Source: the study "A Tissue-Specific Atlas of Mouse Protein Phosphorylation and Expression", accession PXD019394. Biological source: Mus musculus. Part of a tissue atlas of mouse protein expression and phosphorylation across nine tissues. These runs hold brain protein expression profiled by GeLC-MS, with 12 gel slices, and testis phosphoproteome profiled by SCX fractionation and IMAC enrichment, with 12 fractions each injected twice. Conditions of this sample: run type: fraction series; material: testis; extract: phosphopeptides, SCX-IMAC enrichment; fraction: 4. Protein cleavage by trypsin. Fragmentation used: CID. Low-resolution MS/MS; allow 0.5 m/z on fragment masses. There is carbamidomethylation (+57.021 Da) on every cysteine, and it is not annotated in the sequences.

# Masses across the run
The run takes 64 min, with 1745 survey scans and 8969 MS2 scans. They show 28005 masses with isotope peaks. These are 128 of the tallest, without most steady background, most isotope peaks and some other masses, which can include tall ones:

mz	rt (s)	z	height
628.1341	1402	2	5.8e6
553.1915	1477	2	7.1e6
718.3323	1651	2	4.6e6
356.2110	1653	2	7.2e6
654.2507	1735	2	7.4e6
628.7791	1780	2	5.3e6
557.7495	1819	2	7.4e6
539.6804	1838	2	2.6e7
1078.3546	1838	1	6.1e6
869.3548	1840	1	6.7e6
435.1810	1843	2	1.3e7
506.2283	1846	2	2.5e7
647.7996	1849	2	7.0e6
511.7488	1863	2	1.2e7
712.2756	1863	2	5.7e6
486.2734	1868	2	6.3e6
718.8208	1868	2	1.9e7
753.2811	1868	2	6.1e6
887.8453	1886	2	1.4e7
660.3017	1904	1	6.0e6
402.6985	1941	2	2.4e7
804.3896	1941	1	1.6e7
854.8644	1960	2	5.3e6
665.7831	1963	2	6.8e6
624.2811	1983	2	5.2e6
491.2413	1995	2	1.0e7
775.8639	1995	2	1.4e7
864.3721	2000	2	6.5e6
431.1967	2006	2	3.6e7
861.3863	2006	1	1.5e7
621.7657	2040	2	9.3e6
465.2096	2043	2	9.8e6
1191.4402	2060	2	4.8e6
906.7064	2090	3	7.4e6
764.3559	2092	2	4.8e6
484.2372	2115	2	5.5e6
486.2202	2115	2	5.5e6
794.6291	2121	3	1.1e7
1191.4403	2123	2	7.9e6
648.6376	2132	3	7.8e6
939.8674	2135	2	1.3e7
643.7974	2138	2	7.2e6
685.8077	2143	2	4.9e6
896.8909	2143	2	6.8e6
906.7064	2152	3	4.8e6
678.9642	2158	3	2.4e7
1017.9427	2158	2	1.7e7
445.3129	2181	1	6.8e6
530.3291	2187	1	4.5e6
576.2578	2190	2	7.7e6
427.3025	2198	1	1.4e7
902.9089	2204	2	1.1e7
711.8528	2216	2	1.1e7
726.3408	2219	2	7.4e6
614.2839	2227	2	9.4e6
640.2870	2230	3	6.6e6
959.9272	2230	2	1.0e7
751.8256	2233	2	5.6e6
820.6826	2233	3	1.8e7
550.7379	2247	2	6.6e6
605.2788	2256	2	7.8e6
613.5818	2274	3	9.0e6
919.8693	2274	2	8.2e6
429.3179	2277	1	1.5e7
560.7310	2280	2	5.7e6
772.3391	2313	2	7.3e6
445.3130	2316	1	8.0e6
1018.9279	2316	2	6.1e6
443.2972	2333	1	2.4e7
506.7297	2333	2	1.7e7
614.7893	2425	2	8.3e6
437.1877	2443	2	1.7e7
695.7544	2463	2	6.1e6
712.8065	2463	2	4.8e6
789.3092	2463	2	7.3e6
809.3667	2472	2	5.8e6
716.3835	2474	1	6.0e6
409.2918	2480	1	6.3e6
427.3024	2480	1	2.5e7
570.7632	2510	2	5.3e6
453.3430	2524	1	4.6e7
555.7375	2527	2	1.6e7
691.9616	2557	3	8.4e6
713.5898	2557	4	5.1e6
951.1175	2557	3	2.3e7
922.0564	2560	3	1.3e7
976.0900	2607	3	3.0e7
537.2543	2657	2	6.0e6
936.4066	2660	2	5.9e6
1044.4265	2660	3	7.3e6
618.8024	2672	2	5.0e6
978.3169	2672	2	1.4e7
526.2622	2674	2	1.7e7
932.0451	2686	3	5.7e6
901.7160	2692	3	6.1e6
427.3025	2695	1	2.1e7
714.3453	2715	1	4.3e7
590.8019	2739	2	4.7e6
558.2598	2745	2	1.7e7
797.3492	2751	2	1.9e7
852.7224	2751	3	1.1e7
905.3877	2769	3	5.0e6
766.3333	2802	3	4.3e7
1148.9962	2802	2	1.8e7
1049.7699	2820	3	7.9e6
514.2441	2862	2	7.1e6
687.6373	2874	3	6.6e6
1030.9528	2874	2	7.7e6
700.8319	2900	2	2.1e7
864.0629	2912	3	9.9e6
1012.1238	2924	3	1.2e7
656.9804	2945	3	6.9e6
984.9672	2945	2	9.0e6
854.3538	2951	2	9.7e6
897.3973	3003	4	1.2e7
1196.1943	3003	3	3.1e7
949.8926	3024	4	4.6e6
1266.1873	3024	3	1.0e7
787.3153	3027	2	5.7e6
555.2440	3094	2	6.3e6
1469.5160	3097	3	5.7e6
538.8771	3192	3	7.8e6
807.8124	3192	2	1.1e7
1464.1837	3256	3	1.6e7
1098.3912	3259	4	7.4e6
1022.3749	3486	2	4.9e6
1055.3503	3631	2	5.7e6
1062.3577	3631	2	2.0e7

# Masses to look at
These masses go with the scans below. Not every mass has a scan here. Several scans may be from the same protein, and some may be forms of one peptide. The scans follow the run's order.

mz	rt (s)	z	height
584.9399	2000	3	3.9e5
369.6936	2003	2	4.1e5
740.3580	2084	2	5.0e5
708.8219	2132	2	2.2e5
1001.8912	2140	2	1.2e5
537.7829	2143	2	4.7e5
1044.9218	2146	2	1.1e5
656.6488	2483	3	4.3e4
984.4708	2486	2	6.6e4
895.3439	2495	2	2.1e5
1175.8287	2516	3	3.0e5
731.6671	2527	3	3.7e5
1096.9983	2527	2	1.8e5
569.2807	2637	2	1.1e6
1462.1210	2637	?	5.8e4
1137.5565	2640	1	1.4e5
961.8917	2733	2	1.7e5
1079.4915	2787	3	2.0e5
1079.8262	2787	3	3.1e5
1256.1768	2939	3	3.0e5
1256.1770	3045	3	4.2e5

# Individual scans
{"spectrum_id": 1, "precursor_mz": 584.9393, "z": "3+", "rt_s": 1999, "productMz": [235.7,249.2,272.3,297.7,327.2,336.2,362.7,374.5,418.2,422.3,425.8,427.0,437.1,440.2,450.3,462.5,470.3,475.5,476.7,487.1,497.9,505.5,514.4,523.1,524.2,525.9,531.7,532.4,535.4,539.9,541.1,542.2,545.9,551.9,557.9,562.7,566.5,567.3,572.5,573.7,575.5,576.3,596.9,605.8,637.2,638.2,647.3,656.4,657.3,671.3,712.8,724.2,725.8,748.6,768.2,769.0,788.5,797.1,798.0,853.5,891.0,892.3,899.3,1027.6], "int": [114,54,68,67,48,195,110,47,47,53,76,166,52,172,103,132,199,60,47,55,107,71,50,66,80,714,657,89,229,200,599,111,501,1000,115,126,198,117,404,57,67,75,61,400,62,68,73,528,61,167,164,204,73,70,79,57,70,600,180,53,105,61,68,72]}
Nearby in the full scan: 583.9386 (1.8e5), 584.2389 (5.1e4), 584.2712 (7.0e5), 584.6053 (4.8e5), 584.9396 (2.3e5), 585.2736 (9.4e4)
Best candidate: GTPALTSEAAQSS[Phospho]PPTR selected as M+2
Reliability: 95%
Fragment matches:
235.7 y4(2+)
327.2 b4
362.7 y6(2+)
427.0 y7(2+)
440.2 b5
450.3 b10(2+)
462.5 y8(2+)
470.3 y4
497.9 y9(2+)
514.4 b11(2+)
541.1 b6
542.2 b6 M+1
551.9 precursor-H3PO4(3+)
557.9 b12(2+)
562.7 y10(2+)
605.8 y11(2+)
637.2 y5
656.4 y12(2+)
712.8 y13(2+)
724.2 y6
797.1 y15(2+)
899.3 b10
1027.6 b11

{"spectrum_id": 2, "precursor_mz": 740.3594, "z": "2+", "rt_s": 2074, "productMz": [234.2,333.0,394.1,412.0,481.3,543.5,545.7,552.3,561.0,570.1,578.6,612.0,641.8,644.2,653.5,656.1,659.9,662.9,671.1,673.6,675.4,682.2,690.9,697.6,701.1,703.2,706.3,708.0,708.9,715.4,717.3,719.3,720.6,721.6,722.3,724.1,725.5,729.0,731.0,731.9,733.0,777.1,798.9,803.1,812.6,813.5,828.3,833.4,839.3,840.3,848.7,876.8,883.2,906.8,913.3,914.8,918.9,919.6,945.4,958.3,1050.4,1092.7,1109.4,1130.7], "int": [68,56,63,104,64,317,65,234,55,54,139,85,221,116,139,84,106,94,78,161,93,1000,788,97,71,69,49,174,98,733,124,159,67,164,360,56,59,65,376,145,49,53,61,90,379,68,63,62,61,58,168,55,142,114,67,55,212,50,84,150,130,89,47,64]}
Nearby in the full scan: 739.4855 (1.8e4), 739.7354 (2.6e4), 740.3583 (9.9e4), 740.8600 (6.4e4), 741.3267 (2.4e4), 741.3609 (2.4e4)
Best candidate: EQTAS[Phospho]APATPLVSK
Reliability: 95%
Not ruled out: EQT[Phospho]ASAPATPLVSK (confidence 5%)
The peaks do not settle the modification site.
Fragment matches for the first candidate:
234.2 y2
333.0 y3
412.0 b4-H2O
543.5 y5
570.1 b6-H3PO4
612.0 y12(2+)
644.2 y6
690.9 precursor-H3PO4(2+)
715.4 y7
731.0 precursor-H2O(2+)
812.6 y8
813.5 y8 M+1
839.3 b9-H3PO4
883.2 y9
1050.4 y10

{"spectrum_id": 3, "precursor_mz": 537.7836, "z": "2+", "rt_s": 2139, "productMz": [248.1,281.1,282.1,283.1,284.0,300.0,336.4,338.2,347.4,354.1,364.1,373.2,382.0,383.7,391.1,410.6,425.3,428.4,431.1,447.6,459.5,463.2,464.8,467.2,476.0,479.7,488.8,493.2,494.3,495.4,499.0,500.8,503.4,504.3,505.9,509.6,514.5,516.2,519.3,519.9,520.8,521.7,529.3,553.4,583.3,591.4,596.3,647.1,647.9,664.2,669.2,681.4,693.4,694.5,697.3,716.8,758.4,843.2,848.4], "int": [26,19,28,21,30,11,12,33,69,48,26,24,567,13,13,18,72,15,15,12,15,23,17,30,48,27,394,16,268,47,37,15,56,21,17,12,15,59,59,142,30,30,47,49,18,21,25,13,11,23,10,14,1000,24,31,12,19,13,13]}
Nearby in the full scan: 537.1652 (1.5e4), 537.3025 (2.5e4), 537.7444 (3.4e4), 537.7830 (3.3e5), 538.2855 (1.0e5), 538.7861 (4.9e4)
Best candidate: no reliable match

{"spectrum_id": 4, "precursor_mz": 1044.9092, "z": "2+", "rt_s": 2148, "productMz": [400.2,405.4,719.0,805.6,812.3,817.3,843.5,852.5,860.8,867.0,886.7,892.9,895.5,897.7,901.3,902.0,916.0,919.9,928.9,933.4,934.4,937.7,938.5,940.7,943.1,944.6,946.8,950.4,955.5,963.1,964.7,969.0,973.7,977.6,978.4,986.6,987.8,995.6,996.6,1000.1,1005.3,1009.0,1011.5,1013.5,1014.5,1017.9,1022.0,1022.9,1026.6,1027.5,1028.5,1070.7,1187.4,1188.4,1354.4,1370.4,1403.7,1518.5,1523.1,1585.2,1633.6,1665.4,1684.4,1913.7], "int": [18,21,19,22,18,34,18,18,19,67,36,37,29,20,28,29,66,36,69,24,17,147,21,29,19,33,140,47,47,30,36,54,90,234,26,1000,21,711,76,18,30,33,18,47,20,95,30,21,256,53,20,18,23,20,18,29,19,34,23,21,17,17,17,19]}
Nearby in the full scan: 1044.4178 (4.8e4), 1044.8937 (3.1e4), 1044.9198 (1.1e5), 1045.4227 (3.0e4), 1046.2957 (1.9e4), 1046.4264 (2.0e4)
Best candidate: STS[Phospho]VDDTDKS[Phospho]SSEAIMVR selected as M+1
Reliability: 30%
Not ruled out: STS[Phospho]VDDTDKSS[Phospho]SEAIMVR selected as M+1 (confidence 15%); S[Phospho]TSVDDTDKS[Phospho]SSEAIMVR selected as M+1 (confidence 10%); S[Phospho]TSVDDTDKSS[Phospho]SEAIMVR selected as M+1 (confidence 5%)
The peaks do not settle the modification site.
Fragment matches for the first candidate:
405.4 y3
805.6 y7
817.3 y14(2+)
867.0 y15(2+)
901.3 b8
950.4 y16(2+)
995.6 precursor-H3PO4(2+)
1187.4 y10
1188.4 y10 M+1
1370.4 b12
1518.5 y13
1913.7 b17

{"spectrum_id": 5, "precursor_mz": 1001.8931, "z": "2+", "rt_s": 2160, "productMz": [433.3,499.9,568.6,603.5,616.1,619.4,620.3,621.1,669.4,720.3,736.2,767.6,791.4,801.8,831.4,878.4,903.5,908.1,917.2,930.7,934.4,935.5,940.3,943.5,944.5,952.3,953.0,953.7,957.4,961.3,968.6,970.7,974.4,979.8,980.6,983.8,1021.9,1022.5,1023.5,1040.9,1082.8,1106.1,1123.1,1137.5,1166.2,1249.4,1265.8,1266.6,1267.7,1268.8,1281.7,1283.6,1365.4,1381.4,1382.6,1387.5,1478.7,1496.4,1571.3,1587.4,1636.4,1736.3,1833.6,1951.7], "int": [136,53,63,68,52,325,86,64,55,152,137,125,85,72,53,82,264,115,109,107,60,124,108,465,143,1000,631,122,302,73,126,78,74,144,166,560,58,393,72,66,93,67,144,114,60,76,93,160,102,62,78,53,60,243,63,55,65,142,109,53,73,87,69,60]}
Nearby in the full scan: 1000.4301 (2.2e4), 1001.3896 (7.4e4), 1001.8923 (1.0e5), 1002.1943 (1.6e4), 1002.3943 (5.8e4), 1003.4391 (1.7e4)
Best candidate: APVGT[Phospho]DDEDSGSATWEER selected as M+1
Reliability: 99%
Fragment matches:
433.3 y3
619.4 y4
620.3 y4 M+1
720.3 y5
736.2 b7
767.6 b8-H3PO4
791.4 y6
878.4 y7
917.2 y17-H3PO4(2+) or y16(2+)
935.5 y8
952.3 precursor-H3PO4(2+)
980.6 b9
1022.5 y9
1023.5 y9 M+1
1137.5 y10
1249.4 y11-NH3
1266.6 y11
1267.7 y11 M+1
1365.4 b14-H2O
1381.4 y12
1382.6 y12 M+1
1478.7 y13-H2O
1496.4 y13
1833.6 y16

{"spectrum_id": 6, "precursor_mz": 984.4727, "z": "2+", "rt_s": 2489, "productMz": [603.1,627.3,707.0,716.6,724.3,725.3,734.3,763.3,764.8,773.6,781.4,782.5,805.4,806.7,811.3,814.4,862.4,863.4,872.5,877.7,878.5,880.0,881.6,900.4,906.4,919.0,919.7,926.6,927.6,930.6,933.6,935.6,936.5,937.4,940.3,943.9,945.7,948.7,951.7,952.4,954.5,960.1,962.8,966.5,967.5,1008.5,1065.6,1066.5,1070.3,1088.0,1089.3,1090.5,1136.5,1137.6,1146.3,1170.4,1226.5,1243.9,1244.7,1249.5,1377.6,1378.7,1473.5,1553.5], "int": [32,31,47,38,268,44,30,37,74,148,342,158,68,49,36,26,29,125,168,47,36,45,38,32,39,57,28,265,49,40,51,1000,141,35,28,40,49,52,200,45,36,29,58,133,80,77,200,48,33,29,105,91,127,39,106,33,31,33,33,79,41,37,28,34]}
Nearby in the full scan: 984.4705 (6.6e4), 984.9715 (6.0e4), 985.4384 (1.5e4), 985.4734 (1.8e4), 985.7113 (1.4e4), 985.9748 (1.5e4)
Best candidate: GS[Phospho]PTPAGALAGGAVGPPGGPGSR
Reliability: 95%
Not ruled out: GSPT[Phospho]PAGALAGGAVGPPGGPGSR (confidence 5%)
The peaks do not settle the modification site.
Fragment matches for the first candidate:
627.3 y7
724.3 y8
725.3 y8 M+1
734.3 b9-H3PO4
763.3 y9-H2O
773.6 y19(2+)
781.4 y9
782.5 y9 M+1
805.4 b10-H3PO4
814.4 b9-H2O
863.4 y10-NH3 or y21-H2O(2+)
872.5 y21(2+)
935.6 precursor-H3PO4(2+)
951.7 y11
1008.5 y12
1065.6 y13
1066.5 y13 M+1
1070.3 b13-H2O
1089.3 b14-H3PO4
1090.5 b14-H3PO4 M+1
1136.5 y14
1137.6 y14 M+1
1146.3 b15-H3PO4
1226.5 b15-H2O
1249.5 y15
1377.6 y17
1378.7 y17 M+1

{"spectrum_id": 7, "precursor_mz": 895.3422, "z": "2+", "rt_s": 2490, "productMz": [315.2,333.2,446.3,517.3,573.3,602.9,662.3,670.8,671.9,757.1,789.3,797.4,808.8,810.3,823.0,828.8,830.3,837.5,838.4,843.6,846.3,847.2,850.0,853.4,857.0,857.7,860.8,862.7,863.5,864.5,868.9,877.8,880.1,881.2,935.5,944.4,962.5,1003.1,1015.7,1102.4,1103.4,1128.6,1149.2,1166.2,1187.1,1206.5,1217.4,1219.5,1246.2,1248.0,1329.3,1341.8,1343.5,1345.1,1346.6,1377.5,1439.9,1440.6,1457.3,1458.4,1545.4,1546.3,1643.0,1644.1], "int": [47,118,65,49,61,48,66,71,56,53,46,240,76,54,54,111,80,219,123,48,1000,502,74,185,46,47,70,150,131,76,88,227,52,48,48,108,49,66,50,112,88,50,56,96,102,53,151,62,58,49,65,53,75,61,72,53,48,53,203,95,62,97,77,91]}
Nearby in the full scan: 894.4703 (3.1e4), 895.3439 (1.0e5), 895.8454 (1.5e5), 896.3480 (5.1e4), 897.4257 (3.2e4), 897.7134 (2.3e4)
Best candidate: NAEEEDSAS[Phospho]DSELWK
Reliability: 50%
Not ruled out: NAEEEDS[Phospho]ASDSELWK (confidence 40%); NAEEEDSASDS[Phospho]ELWK (confidence 5%)
The peaks do not settle the modification site.
Fragment matches for the first candidate:
333.2 y2
446.3 y3
573.3 b5
662.3 y5
789.3 y14-H3PO4(2+)
944.4 y7
1102.4 y9
1103.4 y9 M+1
1217.4 y10
1246.2 b12-H3PO4
1346.6 y11
1377.5 y12-H3PO4
1440.6 b13-NH3
1457.3 b13
1458.4 b13 M+1

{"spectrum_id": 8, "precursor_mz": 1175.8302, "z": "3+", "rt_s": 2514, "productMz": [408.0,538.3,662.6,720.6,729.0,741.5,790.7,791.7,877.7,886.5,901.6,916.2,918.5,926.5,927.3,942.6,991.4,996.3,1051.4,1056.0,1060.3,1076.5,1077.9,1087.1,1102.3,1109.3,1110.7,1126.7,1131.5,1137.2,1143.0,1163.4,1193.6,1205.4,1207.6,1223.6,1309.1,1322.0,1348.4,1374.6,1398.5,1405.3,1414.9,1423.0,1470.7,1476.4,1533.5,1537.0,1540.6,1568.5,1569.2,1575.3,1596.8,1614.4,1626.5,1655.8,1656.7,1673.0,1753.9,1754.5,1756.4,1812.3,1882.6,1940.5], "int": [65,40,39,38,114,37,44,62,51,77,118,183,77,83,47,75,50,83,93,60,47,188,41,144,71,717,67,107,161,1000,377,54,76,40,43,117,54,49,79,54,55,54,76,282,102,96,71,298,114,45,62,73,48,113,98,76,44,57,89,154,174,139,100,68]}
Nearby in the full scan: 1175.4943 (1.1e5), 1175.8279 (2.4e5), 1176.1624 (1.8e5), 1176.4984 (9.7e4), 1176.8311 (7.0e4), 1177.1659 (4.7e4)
Best candidate: QAPGVGAVGGAS[Phospho]PEREEVGAGYNS[Phospho]EDEYEAAAAR selected as M+1
Reliability: 60%
Not ruled out: QAPGVGAVGGAS[Phospho]PEREEVGAGYNSEDEY[Phospho]EAAAAR selected as M+1 (confidence 20%); QAPGVGAVGGAS[Phospho]PEREEVGAGY[Phospho]NSEDEYEAAAAR selected as M+1 (confidence 10%)
The peaks do not settle the modification site.
Fragment matches for the first candidate:
886.5 b18(2+)
901.6 b20-H3PO4(2+)
927.3 y17(2+)
942.6 y18-H3PO4(2+)
991.4 y18(2+)
1051.4 b22-H2O(2+)
1056.0 y19(2+)
1060.3 b22(2+)
1109.3 y32(3+)
1143.0 precursor-H3PO4(3+)
1193.6 y11-H3PO4
1405.3 y12
1423.0 y26(2+)
1470.7 y13-H3PO4
1533.5 b29(2+)
1537.0 y29(2+) or y30-H3PO4(2+)
1568.5 y13
1569.2 b30(2+)
1614.4 y32-H3PO4(2+) or y31(2+)
1626.5 b33-H3PO4(2+)
1753.9 y16 or b18-H2O

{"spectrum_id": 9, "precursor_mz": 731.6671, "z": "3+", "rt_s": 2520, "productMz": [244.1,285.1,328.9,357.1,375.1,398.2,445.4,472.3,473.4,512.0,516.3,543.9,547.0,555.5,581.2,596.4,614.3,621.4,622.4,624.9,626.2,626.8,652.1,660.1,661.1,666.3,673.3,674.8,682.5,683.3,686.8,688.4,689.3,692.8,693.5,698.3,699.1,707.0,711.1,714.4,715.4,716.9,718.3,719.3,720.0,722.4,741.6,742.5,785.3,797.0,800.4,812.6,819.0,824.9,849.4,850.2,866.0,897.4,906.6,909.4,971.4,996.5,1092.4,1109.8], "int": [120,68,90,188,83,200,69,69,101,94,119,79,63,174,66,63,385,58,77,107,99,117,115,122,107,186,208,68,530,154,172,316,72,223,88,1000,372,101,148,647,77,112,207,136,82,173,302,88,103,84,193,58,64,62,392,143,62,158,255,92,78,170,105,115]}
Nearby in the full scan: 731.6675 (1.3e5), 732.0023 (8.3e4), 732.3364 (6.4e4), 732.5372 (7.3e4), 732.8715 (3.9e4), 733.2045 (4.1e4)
Best candidate: SNT[Phospho]ISKPYIS[Phospho]NTLPSDAPK
Reliability: 40%
Not ruled out: S[Phospho]NTISKPYIS[Phospho]NTLPSDAPK (confidence 40%); SNT[Phospho]ISKPYISNT[Phospho]LPSDAPK (confidence 5%); S[Phospho]NTISKPYISNT[Phospho]LPSDAPK (confidence 5%)
The peaks do not settle the modification site.
Fragment matches for the first candidate:
244.1 y2
285.1 b3-H3PO4
398.2 b4-H3PO4
555.5 y10(2+)
596.4 y6-H2O
614.3 y6
693.5 y12(2+)
711.1 b6
741.6 b13-H3PO4(2+) or y13(2+)
849.4 y15(2+)
971.4 b8
996.5 y17(2+)

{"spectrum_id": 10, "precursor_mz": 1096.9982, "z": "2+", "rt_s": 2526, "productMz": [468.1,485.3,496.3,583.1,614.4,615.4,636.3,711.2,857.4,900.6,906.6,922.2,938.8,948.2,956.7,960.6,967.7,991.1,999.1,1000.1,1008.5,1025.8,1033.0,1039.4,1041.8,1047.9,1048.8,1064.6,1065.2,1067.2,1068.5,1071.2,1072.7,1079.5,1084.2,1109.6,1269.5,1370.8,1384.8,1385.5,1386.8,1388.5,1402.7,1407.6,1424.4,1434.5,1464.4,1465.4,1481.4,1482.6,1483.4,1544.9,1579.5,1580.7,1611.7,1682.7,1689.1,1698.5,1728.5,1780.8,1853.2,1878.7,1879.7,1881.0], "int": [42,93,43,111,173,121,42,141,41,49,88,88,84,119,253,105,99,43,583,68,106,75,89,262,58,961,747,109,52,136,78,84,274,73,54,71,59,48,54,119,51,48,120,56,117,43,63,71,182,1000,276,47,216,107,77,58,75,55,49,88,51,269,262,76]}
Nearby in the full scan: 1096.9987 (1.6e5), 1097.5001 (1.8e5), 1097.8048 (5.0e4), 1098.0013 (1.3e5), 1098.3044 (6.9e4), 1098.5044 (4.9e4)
Best candidate: S[Phospho]NTISKPYIS[Phospho]NTLPSDAPK
Reliability: 55%
Not ruled out: S[Phospho]NTISKPYISNT[Phospho]LPSDAPK (confidence 30%); SNT[Phospho]ISKPYIS[Phospho]NTLPSDAPK (confidence 5%)
The peaks do not settle the modification site.
Fragment matches for the first candidate:
468.1 a4
583.1 b5
711.2 b6
956.7 y17(2+)
1047.9 precursor-H3PO4(2+)
1385.5 y12
1464.4 y13-H2O
1482.6 y13
1483.4 y13 M+1
1579.5 b13
1580.7 b13 M+1
1780.8 b16-H3PO4
1878.7 b16
1879.7 b16 M+1

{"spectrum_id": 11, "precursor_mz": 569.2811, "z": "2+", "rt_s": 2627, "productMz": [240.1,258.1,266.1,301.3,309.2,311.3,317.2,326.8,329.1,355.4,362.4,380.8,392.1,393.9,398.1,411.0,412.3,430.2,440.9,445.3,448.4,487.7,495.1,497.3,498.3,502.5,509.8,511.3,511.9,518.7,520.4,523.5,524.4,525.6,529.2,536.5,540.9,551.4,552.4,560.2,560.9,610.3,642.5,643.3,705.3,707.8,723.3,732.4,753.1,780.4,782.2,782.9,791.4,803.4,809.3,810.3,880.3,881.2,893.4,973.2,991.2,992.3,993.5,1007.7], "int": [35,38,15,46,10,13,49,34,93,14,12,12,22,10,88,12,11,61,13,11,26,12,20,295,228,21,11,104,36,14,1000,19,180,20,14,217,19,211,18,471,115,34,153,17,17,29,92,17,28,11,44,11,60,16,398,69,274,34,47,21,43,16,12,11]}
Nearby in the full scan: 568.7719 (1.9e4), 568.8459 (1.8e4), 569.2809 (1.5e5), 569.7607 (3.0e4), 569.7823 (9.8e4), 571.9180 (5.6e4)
Best candidate: GSLAS[Phospho]PDLGLK
Reliability: 99%
Fragment matches:
240.1 b3-H2O
258.1 b3
301.3 a4
317.2 y3
329.1 b4
398.1 b5-H3PO4
430.2 y4
448.4 y9-H3PO4(2+)
495.1 b6-H3PO4
497.3 y9(2+)
520.4 precursor-H3PO4(2+)
560.2 precursor-H2O(2+)
610.3 b7-H3PO4
642.5 y6
643.3 y6 M+1
723.3 b8-H3PO4
780.4 b9-H3PO4
782.2 y8-H3PO4
791.4 y7-H2O
809.3 y7
810.3 y7 M+1
880.3 y8
881.2 y8 M+1
893.4 b10-H3PO4

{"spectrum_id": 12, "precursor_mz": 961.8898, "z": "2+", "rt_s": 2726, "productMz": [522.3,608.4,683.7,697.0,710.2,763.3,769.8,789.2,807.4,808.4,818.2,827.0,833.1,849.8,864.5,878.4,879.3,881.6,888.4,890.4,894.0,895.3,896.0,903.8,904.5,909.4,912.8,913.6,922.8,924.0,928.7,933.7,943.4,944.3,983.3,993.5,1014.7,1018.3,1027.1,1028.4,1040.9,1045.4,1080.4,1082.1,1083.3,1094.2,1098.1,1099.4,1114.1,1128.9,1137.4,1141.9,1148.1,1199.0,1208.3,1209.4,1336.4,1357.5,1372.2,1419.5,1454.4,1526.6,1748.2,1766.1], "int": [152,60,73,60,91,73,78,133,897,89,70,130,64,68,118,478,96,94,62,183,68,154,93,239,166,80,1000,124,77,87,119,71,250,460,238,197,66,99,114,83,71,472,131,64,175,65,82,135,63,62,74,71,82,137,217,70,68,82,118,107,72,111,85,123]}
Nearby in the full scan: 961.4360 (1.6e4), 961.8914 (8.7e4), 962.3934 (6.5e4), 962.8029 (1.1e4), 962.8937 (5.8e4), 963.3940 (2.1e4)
Best candidate: T[Phospho]QSGNFNTDAPGMAEFR
Reliability: 70%
Not ruled out: TQS[Phospho]GNFNTDAPGMAEFR (confidence 25%)
The peaks do not settle the modification site.
Fragment matches for the first candidate:
522.3 y4
710.2 y6
807.4 y7
808.4 y7 M+1
878.4 y8
879.3 y8 M+1
912.8 precursor-H3PO4(2+)
993.5 y9
1028.4 b9-NH3
1045.4 b9
1099.4 b10-NH3
1454.4 b14-H2O
1526.6 y14

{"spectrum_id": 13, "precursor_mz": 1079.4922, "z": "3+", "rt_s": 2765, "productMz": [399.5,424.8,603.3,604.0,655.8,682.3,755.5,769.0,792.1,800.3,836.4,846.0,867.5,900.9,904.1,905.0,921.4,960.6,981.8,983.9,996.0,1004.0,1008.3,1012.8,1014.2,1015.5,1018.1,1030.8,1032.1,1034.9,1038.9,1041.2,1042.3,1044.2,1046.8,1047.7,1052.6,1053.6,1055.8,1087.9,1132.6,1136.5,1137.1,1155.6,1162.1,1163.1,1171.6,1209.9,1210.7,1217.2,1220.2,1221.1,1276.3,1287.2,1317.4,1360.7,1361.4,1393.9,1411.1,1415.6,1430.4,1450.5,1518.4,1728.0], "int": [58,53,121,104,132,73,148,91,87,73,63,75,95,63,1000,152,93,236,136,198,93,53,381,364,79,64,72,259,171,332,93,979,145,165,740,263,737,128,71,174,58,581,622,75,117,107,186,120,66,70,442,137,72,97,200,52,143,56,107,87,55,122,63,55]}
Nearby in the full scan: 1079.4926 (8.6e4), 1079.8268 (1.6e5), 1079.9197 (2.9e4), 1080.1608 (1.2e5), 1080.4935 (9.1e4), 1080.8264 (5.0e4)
Best candidate: TVSET[Phospho]SLS[Phospho]PAPSLPEAAQRPEEPVPEAMR
Reliability: 30%
Not ruled out: TVS[Phospho]ETSLS[Phospho]PAPSLPEAAQRPEEPVPEAMR (confidence 30%); TVSETS[Phospho]LS[Phospho]PAPSLPEAAQRPEEPVPEAMR (confidence 25%); T[Phospho]VSETSLS[Phospho]PAPSLPEAAQRPEEPVPEAMR (confidence 10%)
The peaks do not settle the modification site.
Fragment matches for the first candidate:
603.3 y5
655.8 y11(2+)
755.5 b14-H2O(2+) or y13(2+)
867.5 b8-H3PO4
904.1 y16(2+)
960.6 y17(2+)
983.9 y26(3+)
1004.0 y18(2+)
1012.8 y27(3+)
1046.8 precursor-H3PO4(3+)
1052.6 y19(2+)
1087.9 y20(2+)
1132.6 b11-H3PO4
1136.5 y21(2+)
1220.2 y22(2+)
1411.1 y25(2+)

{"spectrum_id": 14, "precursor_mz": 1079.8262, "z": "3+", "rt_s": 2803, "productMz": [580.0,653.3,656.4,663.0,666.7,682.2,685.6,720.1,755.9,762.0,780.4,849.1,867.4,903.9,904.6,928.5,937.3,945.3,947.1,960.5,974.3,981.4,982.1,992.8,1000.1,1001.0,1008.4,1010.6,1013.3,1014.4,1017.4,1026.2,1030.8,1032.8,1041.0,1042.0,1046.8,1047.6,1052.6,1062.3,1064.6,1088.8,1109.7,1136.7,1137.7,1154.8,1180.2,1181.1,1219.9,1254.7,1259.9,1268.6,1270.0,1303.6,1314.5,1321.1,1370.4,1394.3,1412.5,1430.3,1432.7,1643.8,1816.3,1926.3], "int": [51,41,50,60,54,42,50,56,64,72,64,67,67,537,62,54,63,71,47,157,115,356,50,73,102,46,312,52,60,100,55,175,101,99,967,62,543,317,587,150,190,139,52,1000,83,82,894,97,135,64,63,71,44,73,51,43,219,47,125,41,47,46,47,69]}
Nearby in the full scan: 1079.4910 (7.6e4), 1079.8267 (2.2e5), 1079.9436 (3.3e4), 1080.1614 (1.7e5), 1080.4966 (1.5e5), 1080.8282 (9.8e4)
Best candidate: TVS[Phospho]ETS[Phospho]LSPAPSLPEAAQRPEEPVPEAMR selected as M+1
Reliability: 25%
Not ruled out: TVS[Phospho]ETSLS[Phospho]PAPSLPEAAQRPEEPVPEAMR selected as M+1 (confidence 15%); TVS[Phospho]ET[Phospho]SLSPAPSLPEAAQRPEEPVPEAMR selected as M+1 (confidence 15%); T[Phospho]VSETS[Phospho]LSPAPSLPEAAQRPEEPVPEAMR selected as M+1 (confidence 10%)
The peaks do not settle the modification site.
Fragment matches for the first candidate:
780.4 b7-H3PO4
867.4 b8-H3PO4
903.9 y16(2+)
928.5 y8
937.3 a8
960.5 y17(2+)
992.8 b19-H3PO4(2+)
1046.8 precursor-H3PO4(3+)
1052.6 y19(2+)
1062.3 b9
1136.7 y21(2+)
1154.8 y10 or b21(2+)
1180.2 y22(2+)
1219.9 b22(2+)
1370.4 y25(2+)
1412.5 b13-H2O

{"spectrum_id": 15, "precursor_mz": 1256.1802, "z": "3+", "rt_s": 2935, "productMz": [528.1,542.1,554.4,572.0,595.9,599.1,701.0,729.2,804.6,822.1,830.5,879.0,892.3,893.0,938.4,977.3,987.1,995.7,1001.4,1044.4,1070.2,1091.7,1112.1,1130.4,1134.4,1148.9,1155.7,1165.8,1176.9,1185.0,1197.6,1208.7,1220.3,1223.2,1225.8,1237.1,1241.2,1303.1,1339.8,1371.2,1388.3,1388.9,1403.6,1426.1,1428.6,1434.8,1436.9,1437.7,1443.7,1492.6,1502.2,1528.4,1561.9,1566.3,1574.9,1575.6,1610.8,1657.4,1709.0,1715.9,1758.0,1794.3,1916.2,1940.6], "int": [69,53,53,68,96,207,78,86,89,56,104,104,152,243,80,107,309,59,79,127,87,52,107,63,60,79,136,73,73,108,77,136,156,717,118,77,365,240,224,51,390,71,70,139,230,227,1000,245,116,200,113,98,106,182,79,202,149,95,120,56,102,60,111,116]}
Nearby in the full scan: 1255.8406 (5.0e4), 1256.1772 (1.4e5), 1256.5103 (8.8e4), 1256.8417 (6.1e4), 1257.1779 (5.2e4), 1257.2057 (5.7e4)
Best candidate: ETDEAAFEPDYNES[Phospho]DSESNVSVKEEEAVASIS[Phospho]K selected as M+1
Reliability: 15%
Not ruled out: ETDEAAFEPDYNES[Phospho]DSESNVSVKEEEAVAS[Phospho]ISK selected as M+1 (confidence 15%); ETDEAAFEPDY[Phospho]NESDSESNVS[Phospho]VKEEEAVASISK selected as M+1 (confidence 15%); ETDEAAFEPDYNES[Phospho]DSESNVS[Phospho]VKEEEAVASISK selected as M+1 (confidence 5%)
The peaks do not settle the modification site.
Fragment matches for the first candidate:
528.1 b5-H2O
572.0 y10(2+)
599.1 b6-H2O
729.2 y13(2+) or y14-H3PO4(2+)
879.0 y16(2+)
892.3 b16-H3PO4(2+)
987.1 y18(2+)
1044.4 y19(2+) or y10-H3PO4
1155.7 b20(2+)
1223.2 precursor-H3PO4(3+)
1339.8 y24-H3PO4(2+)
1388.9 y24(2+)
1428.6 y25-NH3(2+) or y25-H2O(2+)
1436.9 y25(2+)
1492.6 b27-H3PO4(2+) or y26-H2O(2+)
1561.9 y28-H3PO4(2+)
1566.3 y27-H2O(2+)
1575.6 y27(2+)
1610.8 y28(2+)

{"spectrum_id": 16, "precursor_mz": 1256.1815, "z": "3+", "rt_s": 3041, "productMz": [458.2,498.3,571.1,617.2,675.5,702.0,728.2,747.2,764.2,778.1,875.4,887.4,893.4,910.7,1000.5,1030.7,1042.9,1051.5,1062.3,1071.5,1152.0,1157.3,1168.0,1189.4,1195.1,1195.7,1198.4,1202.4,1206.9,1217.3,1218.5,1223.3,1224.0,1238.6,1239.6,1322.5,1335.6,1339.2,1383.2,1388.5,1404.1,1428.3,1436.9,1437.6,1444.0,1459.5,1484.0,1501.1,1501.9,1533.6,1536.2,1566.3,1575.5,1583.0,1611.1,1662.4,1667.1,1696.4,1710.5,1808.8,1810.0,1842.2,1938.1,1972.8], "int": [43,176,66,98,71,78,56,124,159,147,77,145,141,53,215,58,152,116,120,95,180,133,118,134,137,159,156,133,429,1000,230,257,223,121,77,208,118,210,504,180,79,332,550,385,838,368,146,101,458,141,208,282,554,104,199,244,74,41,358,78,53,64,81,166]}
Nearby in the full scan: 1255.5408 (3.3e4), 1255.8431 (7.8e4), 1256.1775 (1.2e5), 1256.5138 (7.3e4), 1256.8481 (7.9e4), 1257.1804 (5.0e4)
Best candidate: ETDEAAFEPDYNES[Phospho]DSESNVS[Phospho]VKEEEAVASISK selected as M+1
Reliability: 10%
Not ruled out: ETDEAAFEPDYNESDS[Phospho]ESNVS[Phospho]VKEEEAVASISK selected as M+1 (confidence 10%); ETDEAAFEPDYNES[Phospho]DSES[Phospho]NVSVKEEEAVASISK selected as M+1 (confidence 5%); ETDEAAFEPDY[Phospho]N[Deamidated]ESDS[Phospho]ESNVSVKEEEAVASISK (confidence 5%)
Fragment matches for the first candidate:
617.2 b6
675.5 y7
764.2 b7
875.4 b8-H2O
893.4 b8
1062.3 y10
1223.3 precursor-H3PO4(3+)
1322.5 y23-NH3(2+) or y23-H2O(2+)
1388.5 y24(2+) or y25-H3PO4(2+)
1428.3 y25-H2O(2+)
1436.9 y25(2+)
1501.9 y26(2+)
1566.3 y27-H2O(2+)
1575.5 y27(2+)
1611.1 y28(2+)
1667.1 b29(2+)
1710.5 b30(2+) or y30(2+)
1972.8 y18

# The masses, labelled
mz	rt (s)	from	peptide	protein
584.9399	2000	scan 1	GTPALTSEAAQSS[Phospho]PPTR selected as M+2	Radil
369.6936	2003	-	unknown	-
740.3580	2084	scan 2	EQTAS[Phospho]APATPLVSK (site uncertain)	Cobll1
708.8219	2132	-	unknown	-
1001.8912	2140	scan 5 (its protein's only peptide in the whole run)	APVGT[Phospho]DDEDSGSATWEER selected as M+1	Tdrd6 (rests on one peptide)
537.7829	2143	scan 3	unknown	-
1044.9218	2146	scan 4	STS[Phospho]VDDTDKS[Phospho]SSEAIMVR selected as M+1 (only a guess)	Cobll1, if the peptide is right
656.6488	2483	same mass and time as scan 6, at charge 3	GS[Phospho]PTPAGALAGGAVGPPGGPGSR (site uncertain)	Fam117b
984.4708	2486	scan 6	GS[Phospho]PTPAGALAGGAVGPPGGPGSR (site uncertain)	Fam117b
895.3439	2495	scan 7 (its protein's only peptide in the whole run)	NAEEEDSAS[Phospho]DSELWK (site uncertain)	Fra10ac1 (rests on one peptide)
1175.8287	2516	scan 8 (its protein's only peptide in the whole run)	QAPGVGAVGGAS[Phospho]PEREEVGAGYNS[Phospho]EDEYEAAAAR selected as M+1 (site uncertain)	Otud5 (rests on one peptide)
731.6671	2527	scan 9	SNT[Phospho]ISKPYIS[Phospho]NTLPSDAPK (site uncertain)	Cobll1
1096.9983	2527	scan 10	S[Phospho]NTISKPYIS[Phospho]NTLPSDAPK (site uncertain)	Cobll1
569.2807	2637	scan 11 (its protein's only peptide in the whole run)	GSLAS[Phospho]PDLGLK	Tdrd6 (rests on one peptide)
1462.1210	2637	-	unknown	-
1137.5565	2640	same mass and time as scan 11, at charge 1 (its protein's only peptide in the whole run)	GSLAS[Phospho]PDLGLK	Tdrd6 (rests on one peptide)
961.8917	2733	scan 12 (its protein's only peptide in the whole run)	T[Phospho]QSGNFNTDAPGMAEFR (site uncertain)	Ppfibp2 (rests on one peptide)
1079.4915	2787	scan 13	TVSET[Phospho]SLS[Phospho]PAPSLPEAAQRPEEPVPEAMR (site uncertain)	Radil
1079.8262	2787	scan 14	TVS[Phospho]ETS[Phospho]LSPAPSLPEAAQRPEEPVPEAMR selected as M+1 (only a guess)	Radil, if the peptide is right
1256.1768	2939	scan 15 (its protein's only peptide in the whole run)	ETDEAAFEPDYNES[Phospho]DSESNVSVKEEEAVASIS[Phospho]K selected as M+1 (only a guess)	Rbbp6, if the peptide is right (rests on one peptide)
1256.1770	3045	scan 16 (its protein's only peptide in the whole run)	ETDEAAFEPDYNES[Phospho]DSESNVS[Phospho]VKEEEAVASISK selected as M+1 (only a guess)	Rbbp6, if the peptide is right (rests on one peptide)

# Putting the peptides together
- Scans 1 and 13: 2 peptides of Ras-associating and dilute domain-containing protein (Radil, Q69Z89). These scans cover residues 223-239 and 243-271 of its 1099 residues. Scan 14 may belong here too.
- Scans 2, 9 and 10: 2 peptides of Cordon-bleu protein-like 1 (Cobll1, Q3UMF0). These scans cover residues 296-309 and 317-335 of its 1273 residues. Scan 4 may belong here too.
- Scans 5 and 11: 2 peptides of Tudor domain-containing protein 6 (Tdrd6, P61407). These scans cover residues 288-305 and 1722-1732 of its 2134 residues.